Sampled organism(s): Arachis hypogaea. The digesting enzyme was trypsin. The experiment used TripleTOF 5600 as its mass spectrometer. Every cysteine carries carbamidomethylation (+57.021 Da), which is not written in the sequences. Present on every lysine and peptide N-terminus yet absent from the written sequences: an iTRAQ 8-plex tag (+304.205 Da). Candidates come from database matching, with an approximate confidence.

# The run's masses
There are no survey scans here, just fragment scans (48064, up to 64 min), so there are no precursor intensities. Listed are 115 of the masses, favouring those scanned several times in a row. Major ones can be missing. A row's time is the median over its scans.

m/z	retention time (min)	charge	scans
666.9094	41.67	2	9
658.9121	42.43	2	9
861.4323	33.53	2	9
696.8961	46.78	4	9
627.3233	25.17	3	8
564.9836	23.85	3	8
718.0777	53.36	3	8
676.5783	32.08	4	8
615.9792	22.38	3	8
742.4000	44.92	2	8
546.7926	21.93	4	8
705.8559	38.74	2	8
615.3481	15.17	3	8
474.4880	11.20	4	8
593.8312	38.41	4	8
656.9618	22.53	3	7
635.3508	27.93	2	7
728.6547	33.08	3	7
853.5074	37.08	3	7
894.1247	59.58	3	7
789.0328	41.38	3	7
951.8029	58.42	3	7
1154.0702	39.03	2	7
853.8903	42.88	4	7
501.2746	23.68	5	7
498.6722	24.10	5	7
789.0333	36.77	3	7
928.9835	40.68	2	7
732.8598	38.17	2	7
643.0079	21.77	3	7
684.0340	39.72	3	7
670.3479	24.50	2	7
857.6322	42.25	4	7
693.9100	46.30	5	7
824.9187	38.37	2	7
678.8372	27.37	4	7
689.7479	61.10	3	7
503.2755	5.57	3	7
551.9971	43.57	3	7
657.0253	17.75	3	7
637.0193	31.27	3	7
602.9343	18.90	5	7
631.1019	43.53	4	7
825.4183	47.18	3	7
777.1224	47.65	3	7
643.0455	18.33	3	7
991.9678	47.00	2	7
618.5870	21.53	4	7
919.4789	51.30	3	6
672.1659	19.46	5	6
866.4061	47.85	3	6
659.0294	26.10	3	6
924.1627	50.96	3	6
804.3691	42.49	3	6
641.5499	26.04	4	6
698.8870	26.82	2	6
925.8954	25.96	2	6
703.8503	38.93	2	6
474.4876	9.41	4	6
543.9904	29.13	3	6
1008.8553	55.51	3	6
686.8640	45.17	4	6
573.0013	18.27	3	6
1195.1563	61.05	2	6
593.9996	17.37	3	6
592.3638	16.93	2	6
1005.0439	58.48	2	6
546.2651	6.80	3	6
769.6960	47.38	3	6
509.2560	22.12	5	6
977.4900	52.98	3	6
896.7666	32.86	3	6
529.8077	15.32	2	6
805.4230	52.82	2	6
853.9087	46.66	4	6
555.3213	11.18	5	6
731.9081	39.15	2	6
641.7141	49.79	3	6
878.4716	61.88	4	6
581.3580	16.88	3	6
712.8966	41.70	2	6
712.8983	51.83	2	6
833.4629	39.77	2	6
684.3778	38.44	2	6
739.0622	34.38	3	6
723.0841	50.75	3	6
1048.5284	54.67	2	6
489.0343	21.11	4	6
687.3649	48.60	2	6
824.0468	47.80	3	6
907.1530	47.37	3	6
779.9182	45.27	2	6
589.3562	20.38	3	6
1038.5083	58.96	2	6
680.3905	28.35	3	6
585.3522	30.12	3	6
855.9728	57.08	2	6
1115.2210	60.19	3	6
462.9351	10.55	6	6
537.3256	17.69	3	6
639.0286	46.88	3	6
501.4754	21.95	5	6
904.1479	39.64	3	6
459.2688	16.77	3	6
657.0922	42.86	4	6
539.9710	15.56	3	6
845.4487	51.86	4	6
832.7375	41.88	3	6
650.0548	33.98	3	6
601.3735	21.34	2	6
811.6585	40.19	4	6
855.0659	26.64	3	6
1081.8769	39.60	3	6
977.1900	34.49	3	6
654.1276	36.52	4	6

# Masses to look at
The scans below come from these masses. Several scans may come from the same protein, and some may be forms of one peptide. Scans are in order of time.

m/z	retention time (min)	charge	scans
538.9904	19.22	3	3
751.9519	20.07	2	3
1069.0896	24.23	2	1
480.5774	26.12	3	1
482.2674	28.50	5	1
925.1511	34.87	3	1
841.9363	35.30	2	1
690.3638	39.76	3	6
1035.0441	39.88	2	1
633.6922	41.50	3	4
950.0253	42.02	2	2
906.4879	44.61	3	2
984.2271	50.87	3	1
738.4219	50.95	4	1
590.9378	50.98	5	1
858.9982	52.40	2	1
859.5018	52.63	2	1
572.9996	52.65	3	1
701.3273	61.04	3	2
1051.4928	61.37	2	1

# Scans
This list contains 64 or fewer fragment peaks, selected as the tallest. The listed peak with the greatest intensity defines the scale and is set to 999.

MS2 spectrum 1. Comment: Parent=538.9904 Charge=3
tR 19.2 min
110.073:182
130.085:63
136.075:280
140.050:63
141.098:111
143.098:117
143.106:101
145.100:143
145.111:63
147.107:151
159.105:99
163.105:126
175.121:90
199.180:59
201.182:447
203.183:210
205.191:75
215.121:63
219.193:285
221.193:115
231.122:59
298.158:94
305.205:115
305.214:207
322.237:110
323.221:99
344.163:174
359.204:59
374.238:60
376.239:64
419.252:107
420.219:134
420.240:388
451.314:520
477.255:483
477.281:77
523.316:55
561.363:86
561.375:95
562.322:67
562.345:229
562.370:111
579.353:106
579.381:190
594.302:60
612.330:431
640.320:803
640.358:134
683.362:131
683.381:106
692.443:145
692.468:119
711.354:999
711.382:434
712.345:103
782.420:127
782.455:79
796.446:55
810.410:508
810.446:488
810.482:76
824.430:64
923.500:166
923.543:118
Match: DGYAVIIQK
Confidence: 99%
Alternatives: nothing close
Source protein: CRAL-TRIO domain-containing protein (Ahy_B03g067310, A0A445A6E5)
Annotation:
Y immonium	136.075
b1+	420.240
y1+	451.314
b2+	477.255
y2-H2O+	561.363
y2-NH3+	562.345
y2+	579.381
a3+	612.330
b3+	640.320
a4+	683.362
y3+	692.468
b4+	711.354
b5+	810.410
b6+	923.500

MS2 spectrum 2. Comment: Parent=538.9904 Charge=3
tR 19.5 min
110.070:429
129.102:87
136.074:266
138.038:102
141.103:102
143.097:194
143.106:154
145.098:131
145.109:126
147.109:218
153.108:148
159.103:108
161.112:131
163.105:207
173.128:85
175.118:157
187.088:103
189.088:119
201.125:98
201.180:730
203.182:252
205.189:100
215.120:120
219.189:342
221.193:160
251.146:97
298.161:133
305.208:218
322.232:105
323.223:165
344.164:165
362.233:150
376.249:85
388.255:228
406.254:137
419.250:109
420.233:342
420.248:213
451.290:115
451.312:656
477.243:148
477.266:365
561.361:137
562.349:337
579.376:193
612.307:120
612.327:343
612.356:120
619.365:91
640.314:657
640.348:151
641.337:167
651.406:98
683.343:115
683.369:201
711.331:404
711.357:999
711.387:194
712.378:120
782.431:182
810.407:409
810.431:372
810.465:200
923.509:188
The same precursor as scan 1 and at about the same time. Shared peaks include that scan's b1+, b2+, b3+, b4+, b6+, y1+ and y2+.
Match: DGYAVIIQK
Confidence: 99%
Alternatives: nothing close
Source protein: CRAL-TRIO domain-containing protein (Ahy_B03g067310, A0A445A6E5)
Annotation:
Y immonium	136.074
whole tag	305.208
b1+	420.233
y1+	451.312
b2+	477.266
y2-H2O+	561.361
y2-NH3+	562.349
y2+	579.376
a3+	612.327
b3+	640.314
b4+	711.357
a5+	782.431
b5+	810.431
b6+	923.509

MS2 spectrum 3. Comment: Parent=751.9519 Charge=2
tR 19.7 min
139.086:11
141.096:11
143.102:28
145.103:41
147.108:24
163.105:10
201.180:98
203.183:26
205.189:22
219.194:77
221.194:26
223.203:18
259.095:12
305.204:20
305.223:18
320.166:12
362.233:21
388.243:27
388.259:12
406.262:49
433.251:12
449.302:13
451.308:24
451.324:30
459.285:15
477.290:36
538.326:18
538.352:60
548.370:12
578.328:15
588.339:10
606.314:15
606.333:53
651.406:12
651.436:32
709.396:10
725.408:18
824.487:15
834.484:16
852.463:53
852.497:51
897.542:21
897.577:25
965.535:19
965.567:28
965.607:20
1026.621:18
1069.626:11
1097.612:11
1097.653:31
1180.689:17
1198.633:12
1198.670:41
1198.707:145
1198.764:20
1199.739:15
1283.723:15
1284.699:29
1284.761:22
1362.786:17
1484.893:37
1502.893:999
Match: TAEFVISK
Confidence: 99%
Alternatives: nothing close
Source protein: NADH:ubiquinone oxidoreductase-like 20kDa subunit domain-containing protein (Ahy_B06g085847, A0A444YVR7)
Annotation:
b1+	406.262
a2+	449.302
y1+	451.324
b2-H2O+	459.285
b2+	477.290
y2+	538.352
b3-H2O+	588.339
b3+	606.333
y3+	651.436
a5+	824.487
b5+	852.463
y5+	897.577
b6+	965.567
y6+	1026.621
y7+	1097.653

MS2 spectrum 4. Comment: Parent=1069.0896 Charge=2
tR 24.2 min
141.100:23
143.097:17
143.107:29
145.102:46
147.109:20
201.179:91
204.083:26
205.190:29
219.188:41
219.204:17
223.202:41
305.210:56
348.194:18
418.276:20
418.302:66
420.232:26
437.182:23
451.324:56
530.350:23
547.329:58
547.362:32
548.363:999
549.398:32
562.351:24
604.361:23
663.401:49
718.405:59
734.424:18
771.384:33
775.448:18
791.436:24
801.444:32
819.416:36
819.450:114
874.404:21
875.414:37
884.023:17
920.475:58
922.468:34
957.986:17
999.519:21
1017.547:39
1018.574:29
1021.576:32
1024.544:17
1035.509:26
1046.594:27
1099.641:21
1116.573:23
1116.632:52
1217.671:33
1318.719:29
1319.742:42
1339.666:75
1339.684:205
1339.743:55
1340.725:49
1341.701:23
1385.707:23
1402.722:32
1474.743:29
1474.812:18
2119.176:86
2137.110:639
Match: LEGNTPTVTWADPK
Confidence: 99%
Alternatives: nothing close
Source protein: RRM domain-containing protein (Ahy_A02g009677, A0A445EHN5)
Annotation:
b1+	418.302
y1+	451.324
b2+	547.329
y2+	548.363
b3+	604.361
y3+	663.401
b4+	718.405
y4+	734.424
b5-H2O+	801.444
b5+	819.450
b7+	1017.547
y6+	1021.576
b8+	1116.632
b9+	1217.671
y9+	1318.719
b11+	1474.812

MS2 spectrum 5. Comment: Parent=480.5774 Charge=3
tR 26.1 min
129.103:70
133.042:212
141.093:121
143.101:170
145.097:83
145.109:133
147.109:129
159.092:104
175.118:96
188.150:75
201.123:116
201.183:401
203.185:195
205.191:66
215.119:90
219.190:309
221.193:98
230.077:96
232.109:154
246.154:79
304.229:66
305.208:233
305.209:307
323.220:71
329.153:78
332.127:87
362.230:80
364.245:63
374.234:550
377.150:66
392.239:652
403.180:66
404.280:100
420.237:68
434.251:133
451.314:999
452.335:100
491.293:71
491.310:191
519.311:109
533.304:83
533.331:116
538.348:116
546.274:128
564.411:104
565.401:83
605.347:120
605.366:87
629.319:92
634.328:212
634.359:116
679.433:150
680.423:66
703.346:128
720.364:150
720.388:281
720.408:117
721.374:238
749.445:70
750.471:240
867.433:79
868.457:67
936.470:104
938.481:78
Match: VDDLM(+15.99)NWAR
Confidence: 90%
Alternatives: nothing close
Source protein: NADH:ubiquinone oxidoreductase-like 20kDa subunit domain-containing protein (Ahy_B06g085847, A0A444YVR7)
Annotation:
W immonium	159.092
y1+	175.118
y2+	246.154
whole tag	305.209
b1+	404.280
a2+	491.310
b2+	519.311
y4+	546.274
b3+	634.328
precursor++	720.364

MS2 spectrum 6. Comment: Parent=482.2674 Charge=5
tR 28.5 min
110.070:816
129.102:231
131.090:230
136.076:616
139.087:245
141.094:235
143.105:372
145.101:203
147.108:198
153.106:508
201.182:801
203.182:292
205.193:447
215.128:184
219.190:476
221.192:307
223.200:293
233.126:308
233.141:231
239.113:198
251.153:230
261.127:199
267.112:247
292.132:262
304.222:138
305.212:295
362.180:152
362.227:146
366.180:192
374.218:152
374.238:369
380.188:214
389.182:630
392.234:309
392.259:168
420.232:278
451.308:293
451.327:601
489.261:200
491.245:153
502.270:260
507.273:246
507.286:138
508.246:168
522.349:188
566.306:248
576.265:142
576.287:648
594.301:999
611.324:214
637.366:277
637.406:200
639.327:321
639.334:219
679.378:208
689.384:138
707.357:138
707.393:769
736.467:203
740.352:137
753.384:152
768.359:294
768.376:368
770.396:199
Match: none found

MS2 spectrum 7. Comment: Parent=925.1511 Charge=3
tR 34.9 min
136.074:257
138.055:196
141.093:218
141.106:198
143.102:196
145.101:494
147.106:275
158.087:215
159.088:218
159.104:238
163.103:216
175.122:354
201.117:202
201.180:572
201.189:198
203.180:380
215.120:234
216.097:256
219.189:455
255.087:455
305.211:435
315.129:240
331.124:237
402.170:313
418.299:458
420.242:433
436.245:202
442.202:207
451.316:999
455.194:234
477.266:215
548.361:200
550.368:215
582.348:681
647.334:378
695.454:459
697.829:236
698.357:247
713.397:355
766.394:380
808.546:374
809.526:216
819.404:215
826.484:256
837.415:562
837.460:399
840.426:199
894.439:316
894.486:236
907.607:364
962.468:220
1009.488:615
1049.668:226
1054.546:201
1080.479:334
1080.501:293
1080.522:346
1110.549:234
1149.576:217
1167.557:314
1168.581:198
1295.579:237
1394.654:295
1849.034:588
Match: DGSTTAGN(+0.98)ASQVSDGAAAVLLMK
Confidence: 99%
Alternatives: nothing close
Source protein: acetyl-CoA C-acyltransferase (Ahy_A02g007440, A0A445EC89)
Annotation:
whole tag	305.211
int AGN(+0.98)A	315.129
int GN(+0.98)AS	331.124
b1+	420.242
y1+	451.316
b2+	477.266
y2+	582.348
b4-H2O+	647.334
y3+	695.454
b5+	766.394
b6-H2O+	819.404
b6+	837.415
b7+	894.439
y5+	907.607
b8+	1009.488
y7+	1049.668
b9+	1080.501
b10+	1167.557
b11+	1295.579
b12+	1394.654

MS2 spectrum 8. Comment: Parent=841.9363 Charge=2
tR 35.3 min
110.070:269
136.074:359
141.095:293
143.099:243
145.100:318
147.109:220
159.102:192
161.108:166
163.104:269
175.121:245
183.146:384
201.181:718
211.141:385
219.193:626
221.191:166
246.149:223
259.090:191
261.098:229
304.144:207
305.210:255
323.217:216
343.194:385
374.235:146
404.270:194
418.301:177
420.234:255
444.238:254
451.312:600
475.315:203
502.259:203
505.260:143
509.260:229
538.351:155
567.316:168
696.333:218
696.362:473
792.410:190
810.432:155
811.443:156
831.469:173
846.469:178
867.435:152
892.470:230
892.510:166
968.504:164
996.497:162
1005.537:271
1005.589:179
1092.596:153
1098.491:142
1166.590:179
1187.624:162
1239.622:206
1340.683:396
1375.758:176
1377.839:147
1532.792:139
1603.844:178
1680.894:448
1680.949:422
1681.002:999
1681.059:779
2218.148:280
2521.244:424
Match: DFEPVLSM(+15.99)TPLN
Confidence: 99%
Alternatives: nothing close
Source protein: Photosystem II D2 protein (DS421_19g655850, A0A6B9V8M8)
Annotation:
y2+	246.149
whole tag	305.210
y3+	343.194
b1+	420.234
y4+	444.238
b2+	567.316
b3+	696.362
b5+	892.470
b6+	1005.537
b7+	1092.596
b8+	1239.622
b9+	1340.683
b11-H2O+	1532.792

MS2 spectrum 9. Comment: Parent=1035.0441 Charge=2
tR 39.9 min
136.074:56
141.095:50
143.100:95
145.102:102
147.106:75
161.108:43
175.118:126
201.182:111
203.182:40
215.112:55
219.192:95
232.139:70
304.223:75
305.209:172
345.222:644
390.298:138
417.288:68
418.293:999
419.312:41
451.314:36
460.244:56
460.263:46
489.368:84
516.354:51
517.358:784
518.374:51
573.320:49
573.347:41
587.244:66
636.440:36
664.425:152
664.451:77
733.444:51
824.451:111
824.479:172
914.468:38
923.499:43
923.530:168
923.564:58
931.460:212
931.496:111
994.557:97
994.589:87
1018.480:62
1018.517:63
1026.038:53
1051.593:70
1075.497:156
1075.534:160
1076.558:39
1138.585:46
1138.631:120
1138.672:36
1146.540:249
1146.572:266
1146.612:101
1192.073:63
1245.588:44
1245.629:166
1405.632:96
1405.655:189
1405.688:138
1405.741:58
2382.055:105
Match: LVFCVAGSPTCLDIGR
Confidence: 99%
Alternatives: nothing close
Source protein: Uncharacterized protein (Ahy_B05g074262, A0A444YYD4)
Annotation:
y1+	175.118
y2-NH3+	215.112
y2+	232.139
whole tag	305.209
y3+	345.222
a1+	390.298
b1+	418.293
y4+	460.244
a2+	489.368
b2+	517.358
int PTCLD	587.244
a3+	636.440
b3+	664.425
b4+	824.451
b5+	923.530
y8+	931.460
b6+	994.557
y9+	1018.517
precursor-H2O++	1026.038
b7+	1051.593
y10+	1075.534
b8+	1138.631
y11+	1146.572
y12+	1245.629
y13+	1405.655

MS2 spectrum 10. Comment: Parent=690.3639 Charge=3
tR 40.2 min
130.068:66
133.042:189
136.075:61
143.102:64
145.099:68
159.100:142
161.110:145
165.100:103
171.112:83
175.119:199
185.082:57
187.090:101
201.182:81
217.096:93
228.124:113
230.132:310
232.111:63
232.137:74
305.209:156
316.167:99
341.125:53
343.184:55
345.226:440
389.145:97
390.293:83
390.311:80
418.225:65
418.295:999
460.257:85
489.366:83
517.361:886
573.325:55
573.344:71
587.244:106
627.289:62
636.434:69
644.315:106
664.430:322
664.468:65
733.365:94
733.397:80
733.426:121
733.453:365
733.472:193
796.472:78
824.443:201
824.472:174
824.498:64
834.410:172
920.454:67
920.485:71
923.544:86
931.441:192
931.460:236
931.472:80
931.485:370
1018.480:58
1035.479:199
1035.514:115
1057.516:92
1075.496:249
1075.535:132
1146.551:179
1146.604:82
Same neutral mass as scan 9, at another charge and at about the same time. Recurring here: scan 9's b3+, b5+, y1+, y2+, y3+, y8+, y10+ and y11+.
Match: LVFCVAGSPTCLDIGR
Confidence: 99%
Alternatives: nothing close
Source protein: Uncharacterized protein (Ahy_B05g074262, A0A444YYD4)
Annotation:
C(cam) immonium	133.042
int VA	171.112
y1+	175.119
y2+	232.137
y3+	345.226
b1+	418.295
y4+	460.257
a2+	489.366
b2+	517.361
y5+	573.344
a3+	636.434
b3+	664.430
y6+	733.365
a4+	796.472
b4+	824.472
y7+	834.410
b5+	923.544
y8+	931.472
y9+	1018.480
y10-H2O+	1057.516
y10+	1075.535
y11+	1146.551

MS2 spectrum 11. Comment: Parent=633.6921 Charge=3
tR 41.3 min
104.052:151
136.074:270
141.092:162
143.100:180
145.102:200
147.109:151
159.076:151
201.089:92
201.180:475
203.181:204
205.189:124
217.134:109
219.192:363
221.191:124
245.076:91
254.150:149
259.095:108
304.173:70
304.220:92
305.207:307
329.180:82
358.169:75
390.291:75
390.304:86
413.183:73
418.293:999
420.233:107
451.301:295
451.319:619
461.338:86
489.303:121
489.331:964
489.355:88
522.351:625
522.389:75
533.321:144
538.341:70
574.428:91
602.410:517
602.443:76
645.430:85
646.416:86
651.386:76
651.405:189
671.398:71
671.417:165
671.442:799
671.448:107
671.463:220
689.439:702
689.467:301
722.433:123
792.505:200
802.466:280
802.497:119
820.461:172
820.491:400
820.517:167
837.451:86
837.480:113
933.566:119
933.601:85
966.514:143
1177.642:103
Match: IALSMIEDAEAK
Confidence: 99%
Alternatives: nothing close
Source protein: Tryptophan synthase beta chain-like PALP domain-containing protein (Ahy_A09g044331, A0A445BJV5)
Annotation:
M immonium	104.052
int ED	245.076
a1+	390.304
b1+	418.293
y1+	451.319
a2+	461.338
b2+	489.331
y2+	522.351
a3+	574.428
b3+	602.410
y3+	651.405
b4-H2O+	671.442
b4+	689.439
y4+	722.433
b5-H2O+	802.466
b5+	820.491
y5+	837.451
b6+	933.566
y6+	966.514
b8+	1177.642

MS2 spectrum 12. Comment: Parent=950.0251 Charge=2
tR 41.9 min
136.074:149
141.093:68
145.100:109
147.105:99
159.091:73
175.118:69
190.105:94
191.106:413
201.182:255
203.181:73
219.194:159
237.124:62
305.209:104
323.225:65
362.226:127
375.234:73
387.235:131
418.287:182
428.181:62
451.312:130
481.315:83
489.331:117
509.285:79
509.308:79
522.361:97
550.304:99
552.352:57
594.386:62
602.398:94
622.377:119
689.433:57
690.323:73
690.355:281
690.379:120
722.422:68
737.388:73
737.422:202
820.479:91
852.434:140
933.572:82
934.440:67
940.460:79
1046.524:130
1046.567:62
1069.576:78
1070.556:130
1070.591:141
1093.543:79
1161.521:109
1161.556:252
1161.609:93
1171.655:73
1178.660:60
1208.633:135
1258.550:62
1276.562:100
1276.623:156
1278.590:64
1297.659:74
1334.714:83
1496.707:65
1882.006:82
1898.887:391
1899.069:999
The same neutral mass as scan 11, at another charge. The peaks in common include scan 11's b1+, b2+, b4+, b5+, b6+, y1+, y2+ and y4+.
Match: IALSMIEDAEAK
Confidence: 90%
Alternatives: nothing close
Source protein: Tryptophan synthase beta chain-like PALP domain-containing protein (Ahy_A09g044331, A0A445BJV5)
Annotation:
whole tag	305.209
b1+	418.287
y1+	451.312
b2+	489.331
y2+	522.361
b4+	689.433
y4+	722.422
b5+	820.479
b6+	933.572
y9+	1297.659
precursor+	1899.069

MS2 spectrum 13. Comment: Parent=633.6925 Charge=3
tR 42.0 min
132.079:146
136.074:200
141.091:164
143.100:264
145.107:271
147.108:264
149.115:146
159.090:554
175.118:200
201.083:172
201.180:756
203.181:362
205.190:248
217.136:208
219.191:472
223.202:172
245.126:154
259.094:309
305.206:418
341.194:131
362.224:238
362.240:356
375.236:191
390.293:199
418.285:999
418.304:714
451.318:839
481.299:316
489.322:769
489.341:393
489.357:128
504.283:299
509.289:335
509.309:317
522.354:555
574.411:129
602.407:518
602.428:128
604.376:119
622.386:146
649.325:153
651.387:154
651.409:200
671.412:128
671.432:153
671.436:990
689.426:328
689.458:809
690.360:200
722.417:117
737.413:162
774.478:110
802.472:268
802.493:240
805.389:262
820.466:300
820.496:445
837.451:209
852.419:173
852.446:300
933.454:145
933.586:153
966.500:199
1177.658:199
Same precursor as scan 11. Shared peaks include scan 11's b5+, b6+, b8+, y1+, y2+, y3+, y5+ and y6+.
Match: IALSMIEDAEAK
Confidence: 99%
Alternatives: nothing close
Source protein: Tryptophan synthase beta chain-like PALP domain-containing protein (Ahy_A09g044331, A0A445BJV5)
Annotation:
b1+	418.304
y1+	451.318
b2+	489.341
y2+	522.354
b3+	602.428
y9++	649.325
y3+	651.409
b4-H2O+	671.436
b4+	689.458
b5-H2O+	802.472
b5+	820.496
y5+	837.451
b6+	933.586
y6+	966.500
b8+	1177.658

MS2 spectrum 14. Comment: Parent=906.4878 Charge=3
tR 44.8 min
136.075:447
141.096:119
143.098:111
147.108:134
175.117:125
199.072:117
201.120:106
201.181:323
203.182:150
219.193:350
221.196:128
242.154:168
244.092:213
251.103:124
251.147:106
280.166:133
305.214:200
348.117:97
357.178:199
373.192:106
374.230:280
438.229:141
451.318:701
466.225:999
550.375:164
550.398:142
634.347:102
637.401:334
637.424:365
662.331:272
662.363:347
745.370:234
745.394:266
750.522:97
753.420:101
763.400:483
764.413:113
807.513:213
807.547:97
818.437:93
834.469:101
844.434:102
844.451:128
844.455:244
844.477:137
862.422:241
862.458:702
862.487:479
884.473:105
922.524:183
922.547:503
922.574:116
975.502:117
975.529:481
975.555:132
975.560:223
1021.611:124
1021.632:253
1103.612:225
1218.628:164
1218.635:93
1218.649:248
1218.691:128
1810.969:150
Match: none found

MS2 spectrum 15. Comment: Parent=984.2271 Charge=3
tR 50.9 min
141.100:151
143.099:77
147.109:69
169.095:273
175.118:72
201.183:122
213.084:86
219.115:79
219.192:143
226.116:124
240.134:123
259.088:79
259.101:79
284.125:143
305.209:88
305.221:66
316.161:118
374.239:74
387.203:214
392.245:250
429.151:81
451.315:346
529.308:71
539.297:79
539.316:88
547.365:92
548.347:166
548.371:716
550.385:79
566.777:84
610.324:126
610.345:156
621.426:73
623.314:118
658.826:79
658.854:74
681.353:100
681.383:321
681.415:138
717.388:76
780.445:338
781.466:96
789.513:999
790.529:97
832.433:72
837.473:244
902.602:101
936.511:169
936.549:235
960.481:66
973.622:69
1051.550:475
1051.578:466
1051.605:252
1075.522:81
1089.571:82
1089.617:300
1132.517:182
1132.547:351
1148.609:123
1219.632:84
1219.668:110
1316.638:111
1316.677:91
Match: SFAAVGVDPAVMGVGPAFAIPAAVK
Confidence: 99%
Alternatives: nothing close
Source protein: acetyl-CoA C-acyltransferase (Ahy_A02g007440, A0A445EC89)
Annotation:
int GPA	226.116
int PAA	240.134
int DPA	284.125
int VMGV	387.203
b1+	392.245
y1+	451.315
b2+	539.316
y2+	550.385
b3+	610.345
y3+	621.426
b4+	681.383
b5+	780.445
y5+	789.513
b6+	837.473
y6+	902.602
b7+	936.549
y7+	973.622
b8+	1051.578
b9+	1148.609
b10+	1219.668

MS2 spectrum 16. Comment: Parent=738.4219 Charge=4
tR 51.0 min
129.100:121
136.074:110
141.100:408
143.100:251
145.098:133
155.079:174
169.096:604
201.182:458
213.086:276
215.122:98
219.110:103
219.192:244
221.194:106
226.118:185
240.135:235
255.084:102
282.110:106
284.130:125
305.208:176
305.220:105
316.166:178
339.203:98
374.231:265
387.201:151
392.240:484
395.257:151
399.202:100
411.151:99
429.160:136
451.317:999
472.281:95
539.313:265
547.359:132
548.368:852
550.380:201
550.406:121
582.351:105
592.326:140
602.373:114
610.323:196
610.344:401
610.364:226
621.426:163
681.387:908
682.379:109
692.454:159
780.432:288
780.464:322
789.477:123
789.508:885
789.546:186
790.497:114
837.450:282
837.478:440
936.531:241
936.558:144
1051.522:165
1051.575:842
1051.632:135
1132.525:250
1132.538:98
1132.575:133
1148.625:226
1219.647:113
The same neutral mass as scan 15, at another charge and at about the same time. The peaks in common include that scan's b7+, b8+, b9+, b10+, y1+, y2+, y3+ and y5+.
Match: SFAAVGVDPAVMGVGPAFAIPAAVK
Confidence: 99%
Alternatives: nothing close
Source protein: acetyl-CoA C-acyltransferase (Ahy_A02g007440, A0A445EC89)
Annotation:
int PA-CO	141.100
int PA	169.096
int DP	213.086
int GPA	226.118
int PAA	240.135
int PAF	316.166
int PAAV	339.203
int PAFA	387.201
b1+	392.240
y5++	395.257
y1+	451.317
b2+	539.313
y2+	550.380
a3+	582.351
b3+	610.344
y3+	621.426
b4+	681.387
y4+	692.454
b5+	780.464
y5+	789.508
b6+	837.478
b7+	936.558
b8+	1051.575
b9+	1148.625
b10+	1219.647

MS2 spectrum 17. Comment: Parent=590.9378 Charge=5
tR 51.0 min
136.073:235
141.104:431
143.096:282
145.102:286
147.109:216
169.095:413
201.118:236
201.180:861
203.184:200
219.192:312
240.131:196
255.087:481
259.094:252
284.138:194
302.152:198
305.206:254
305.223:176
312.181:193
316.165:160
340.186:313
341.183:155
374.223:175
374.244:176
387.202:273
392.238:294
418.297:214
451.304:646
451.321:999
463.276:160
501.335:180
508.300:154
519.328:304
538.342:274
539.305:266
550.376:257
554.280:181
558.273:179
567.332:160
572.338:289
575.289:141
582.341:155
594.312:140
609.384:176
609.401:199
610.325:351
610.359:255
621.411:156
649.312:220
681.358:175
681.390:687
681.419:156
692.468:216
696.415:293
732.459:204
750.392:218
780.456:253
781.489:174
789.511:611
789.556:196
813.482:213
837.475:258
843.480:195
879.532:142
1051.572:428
The same neutral mass as scan 16, at another charge and at about the same time. Shared peaks include scan 16's b4+, b5+, b6+, b8+, y1+, y2+, y4+ and y5+.
Match: SFAAVGVDPAVMGVGPAFAIPAAVK
Confidence: 90%
Alternatives: nothing close
Source protein: acetyl-CoA C-acyltransferase (Ahy_A02g007440, A0A445EC89)
Annotation:
int AVM	302.152
int PAF	316.165
int PAFA	387.202
b1+	392.238
y1+	451.321
b2+	539.305
y2+	550.376
b3+	610.359
b4+	681.390
y4+	692.468
b5+	780.456
y5+	789.511
b6+	837.475
b8+	1051.572

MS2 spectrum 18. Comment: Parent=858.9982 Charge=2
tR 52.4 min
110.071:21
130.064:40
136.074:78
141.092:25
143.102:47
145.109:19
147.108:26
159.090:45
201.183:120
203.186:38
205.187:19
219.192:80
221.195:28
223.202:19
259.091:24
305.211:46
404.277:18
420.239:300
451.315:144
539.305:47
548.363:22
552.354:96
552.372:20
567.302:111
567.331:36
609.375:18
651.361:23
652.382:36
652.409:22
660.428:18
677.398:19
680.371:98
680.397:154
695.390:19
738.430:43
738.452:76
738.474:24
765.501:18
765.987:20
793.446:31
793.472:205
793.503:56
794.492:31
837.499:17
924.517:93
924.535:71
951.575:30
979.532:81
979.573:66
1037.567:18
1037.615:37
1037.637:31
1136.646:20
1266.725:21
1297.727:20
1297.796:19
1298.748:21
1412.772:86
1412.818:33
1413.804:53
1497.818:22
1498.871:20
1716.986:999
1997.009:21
Match: DFLLWWTK
Confidence: 99%
Alternatives: nothing close
Source protein: NADH:ubiquinone oxidoreductase-like 20kDa subunit domain-containing protein (Ahy_B06g085847, A0A444YVR7)
Annotation:
W immonium	159.090
b1+	420.239
y1+	451.315
a2+	539.305
y2+	552.372
b2+	567.302
y6-NH3++	567.331
a3+	652.409
b3+	680.397
y3+	738.452
b4+	793.472
y4+	924.517
b5+	979.573
y5+	1037.615

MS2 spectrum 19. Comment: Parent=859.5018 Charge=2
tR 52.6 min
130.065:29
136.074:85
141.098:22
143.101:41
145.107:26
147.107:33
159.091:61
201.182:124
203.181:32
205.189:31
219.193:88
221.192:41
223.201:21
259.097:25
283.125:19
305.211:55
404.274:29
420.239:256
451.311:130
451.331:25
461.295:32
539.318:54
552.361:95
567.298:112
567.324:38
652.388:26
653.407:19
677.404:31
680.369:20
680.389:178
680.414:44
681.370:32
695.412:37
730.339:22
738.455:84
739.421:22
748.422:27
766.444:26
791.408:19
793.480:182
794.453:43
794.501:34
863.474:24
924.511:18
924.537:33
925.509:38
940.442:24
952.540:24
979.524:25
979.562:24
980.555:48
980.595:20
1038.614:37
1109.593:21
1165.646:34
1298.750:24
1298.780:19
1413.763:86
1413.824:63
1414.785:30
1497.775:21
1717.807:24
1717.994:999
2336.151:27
Match: DFLLWWTK with an M+1 precursor
Confidence: 99%
Alternatives: nothing close
Source protein: NADH:ubiquinone oxidoreductase-like 20kDa subunit domain-containing protein (Ahy_B06g085847, A0A444YVR7)
Annotation:
W immonium	159.091
whole tag	305.211
b1+	420.239
y1+	451.311
a2+	539.318
y2+	552.361
b2+	567.298
a3+	652.388
b3+	680.389
y3+	738.455
b4+	793.480
y4+	924.537
b5+	979.562
b6+	1165.646

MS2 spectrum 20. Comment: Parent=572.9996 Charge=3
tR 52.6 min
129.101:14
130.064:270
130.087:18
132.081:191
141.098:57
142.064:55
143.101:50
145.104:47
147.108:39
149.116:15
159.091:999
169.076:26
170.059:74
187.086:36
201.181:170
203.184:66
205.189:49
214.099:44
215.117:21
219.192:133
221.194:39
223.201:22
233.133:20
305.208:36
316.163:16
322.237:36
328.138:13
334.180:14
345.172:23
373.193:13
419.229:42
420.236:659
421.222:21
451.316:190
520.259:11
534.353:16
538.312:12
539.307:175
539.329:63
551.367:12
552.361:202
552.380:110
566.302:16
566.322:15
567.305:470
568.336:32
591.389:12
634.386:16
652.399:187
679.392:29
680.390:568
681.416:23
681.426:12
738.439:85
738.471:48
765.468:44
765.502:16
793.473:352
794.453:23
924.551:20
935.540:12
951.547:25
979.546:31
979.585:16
The same neutral mass as scan 18, at another charge and at about the same time. Recurring here: that scan's b1+, b2+, b3+, b4+, y1+, y2+ and y3+.
Match: DFLLWWTK
Confidence: 99%
Alternatives: nothing close
Source protein: NADH:ubiquinone oxidoreductase-like 20kDa subunit domain-containing protein (Ahy_B06g085847, A0A444YVR7)
Annotation:
W immonium	159.091
whole tag	305.208
b1+	420.236
y1+	451.316
y2-H2O+	534.353
a2+	539.307
y2+	552.361
b2+	567.305
a3+	652.399
b3+	680.390
y3+	738.439
b4+	793.473
a5+	951.547
b5+	979.546

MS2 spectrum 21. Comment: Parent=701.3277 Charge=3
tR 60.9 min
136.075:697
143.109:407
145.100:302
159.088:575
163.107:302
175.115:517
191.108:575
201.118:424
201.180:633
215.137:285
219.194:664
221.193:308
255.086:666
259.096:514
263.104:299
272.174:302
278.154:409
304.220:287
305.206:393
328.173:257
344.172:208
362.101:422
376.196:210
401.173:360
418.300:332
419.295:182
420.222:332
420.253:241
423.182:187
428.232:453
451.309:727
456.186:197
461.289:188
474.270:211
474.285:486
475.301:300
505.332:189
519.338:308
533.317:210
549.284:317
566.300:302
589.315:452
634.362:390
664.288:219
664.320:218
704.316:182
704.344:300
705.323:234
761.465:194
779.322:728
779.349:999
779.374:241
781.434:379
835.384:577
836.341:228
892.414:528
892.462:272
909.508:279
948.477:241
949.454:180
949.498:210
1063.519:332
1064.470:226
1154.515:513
Match: DEN(+0.98)DLFDIMDDWLR
Confidence: 99%
Alternatives: nothing close
Source protein: Photosystem II D2 protein (DS421_19g655850, A0A6B9V8M8)
Annotation:
y3+	474.285
b2+	549.284
y4+	589.315
b3+	664.320
y5+	704.344
b4+	779.349
y6+	835.384
b5+	892.414
y7+	948.477
y8+	1063.519
b7+	1154.515

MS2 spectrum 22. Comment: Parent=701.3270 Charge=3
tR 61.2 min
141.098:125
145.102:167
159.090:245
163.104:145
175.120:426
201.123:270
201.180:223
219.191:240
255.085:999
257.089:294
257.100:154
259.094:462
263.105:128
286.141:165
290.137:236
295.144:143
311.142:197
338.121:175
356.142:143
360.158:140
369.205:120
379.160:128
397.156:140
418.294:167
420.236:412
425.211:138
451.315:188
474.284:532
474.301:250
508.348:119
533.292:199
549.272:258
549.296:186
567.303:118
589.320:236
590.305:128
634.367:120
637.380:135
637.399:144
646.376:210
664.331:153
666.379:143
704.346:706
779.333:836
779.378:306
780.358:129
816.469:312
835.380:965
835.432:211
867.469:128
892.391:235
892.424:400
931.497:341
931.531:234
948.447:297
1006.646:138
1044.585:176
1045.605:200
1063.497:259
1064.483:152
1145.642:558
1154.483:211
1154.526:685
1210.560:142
Same precursor as scan 21 and at about the same time. Recurring here: that scan's b4+, b5+, b7+, y3+, y4+, y5+, y6+ and y8+.
Match: DEN(+0.98)DLFDIMDDWLR
Confidence: 95%
Alternatives: nothing close
Source protein: Photosystem II D2 protein (DS421_19g655850, A0A6B9V8M8)
Annotation:
W immonium	159.090
y1+	175.120
int DIM	360.158
b1+	420.236
y3+	474.284
b2+	549.272
y4+	589.320
y5+	704.346
b4+	779.333
y6+	835.380
b5+	892.424
y7+	948.447
y8+	1063.497
b7+	1154.526
y9+	1210.560

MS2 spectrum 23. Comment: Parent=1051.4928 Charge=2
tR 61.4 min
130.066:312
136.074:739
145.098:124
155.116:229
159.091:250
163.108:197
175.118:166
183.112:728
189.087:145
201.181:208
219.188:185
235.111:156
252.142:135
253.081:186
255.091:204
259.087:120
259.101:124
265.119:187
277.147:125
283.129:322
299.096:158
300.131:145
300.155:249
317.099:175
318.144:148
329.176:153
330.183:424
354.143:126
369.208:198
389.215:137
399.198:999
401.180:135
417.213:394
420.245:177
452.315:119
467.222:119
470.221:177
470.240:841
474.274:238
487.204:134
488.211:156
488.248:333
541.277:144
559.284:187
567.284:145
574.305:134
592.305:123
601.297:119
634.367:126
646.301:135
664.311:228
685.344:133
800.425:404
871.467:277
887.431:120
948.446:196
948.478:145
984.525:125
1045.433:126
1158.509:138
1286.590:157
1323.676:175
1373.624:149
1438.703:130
Match: no reliable match

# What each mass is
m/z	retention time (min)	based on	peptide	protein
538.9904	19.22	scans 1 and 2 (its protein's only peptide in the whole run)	DGYAVIIQK	CRAL-TRIO domain-containing protein (A0A445A6E5) (rests on one peptide)
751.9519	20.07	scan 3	TAEFVISK	NADH:ubiquinone oxidoreductase-like 20kDa subunit domain-containing protein (A0A444YVR7)
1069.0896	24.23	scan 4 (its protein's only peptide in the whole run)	LEGNTPTVTWADPK	RRM domain-containing protein (A0A445EHN5) (rests on one peptide)
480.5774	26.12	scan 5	VDDLM(+15.99)NWAR	NADH:ubiquinone oxidoreductase-like 20kDa subunit domain-containing protein (A0A444YVR7)
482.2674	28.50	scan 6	unlabelled	-
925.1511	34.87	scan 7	DGSTTAGN(+0.98)ASQVSDGAAAVLLMK	acetyl-CoA C-acyltransferase (A0A445EC89)
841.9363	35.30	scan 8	DFEPVLSM(+15.99)TPLN	Photosystem II D2 protein (A0A6B9V8M8)
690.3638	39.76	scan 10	LVFCVAGSPTCLDIGR	Uncharacterized protein (A0A444YYD4)
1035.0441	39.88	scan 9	LVFCVAGSPTCLDIGR	Uncharacterized protein (A0A444YYD4)
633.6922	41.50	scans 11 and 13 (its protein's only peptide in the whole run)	IALSMIEDAEAK	Tryptophan synthase beta chain-like PALP domain-containing protein (A0A445BJV5) (rests on one peptide)
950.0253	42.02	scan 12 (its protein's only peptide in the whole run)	IALSMIEDAEAK	Tryptophan synthase beta chain-like PALP domain-containing protein (A0A445BJV5) (rests on one peptide)
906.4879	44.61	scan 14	unlabelled	-
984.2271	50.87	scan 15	SFAAVGVDPAVMGVGPAFAIPAAVK	acetyl-CoA C-acyltransferase (A0A445EC89)
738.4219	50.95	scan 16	SFAAVGVDPAVMGVGPAFAIPAAVK	acetyl-CoA C-acyltransferase (A0A445EC89)
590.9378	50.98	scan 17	SFAAVGVDPAVMGVGPAFAIPAAVK	acetyl-CoA C-acyltransferase (A0A445EC89)
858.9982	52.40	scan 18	DFLLWWTK	NADH:ubiquinone oxidoreductase-like 20kDa subunit domain-containing protein (A0A444YVR7)
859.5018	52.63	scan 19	DFLLWWTK with an M+1 precursor	NADH:ubiquinone oxidoreductase-like 20kDa subunit domain-containing protein (A0A444YVR7)
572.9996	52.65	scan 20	DFLLWWTK	NADH:ubiquinone oxidoreductase-like 20kDa subunit domain-containing protein (A0A444YVR7)
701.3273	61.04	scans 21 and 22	DEN(+0.98)DLFDIMDDWLR	Photosystem II D2 protein (A0A6B9V8M8)
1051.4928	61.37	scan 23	unlabelled	-

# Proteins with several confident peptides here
- Scans 3, 5, 18, 19 and 20: 3 peptides of NADH:ubiquinone oxidoreductase-like 20kDa subunit domain-containing protein (Ahy_B06g085847, A0A444YVR7). These scans cover residues 59-75 and 206-213 of its 213 residues.
- Scans 7, 15, 16 and 17: 2 peptides of acetyl-CoA C-acyltransferase (Ahy_A02g007440, A0A445EC89). These scans cover residues 288-310 and 327-351 of its 443 residues.
- Scans 8, 21 and 22: 2 peptides of Photosystem II D2 protein (DS421_19g655850, A0A6B9V8M8). These scans cover residues 11-24 and 675-686 of its 686 residues.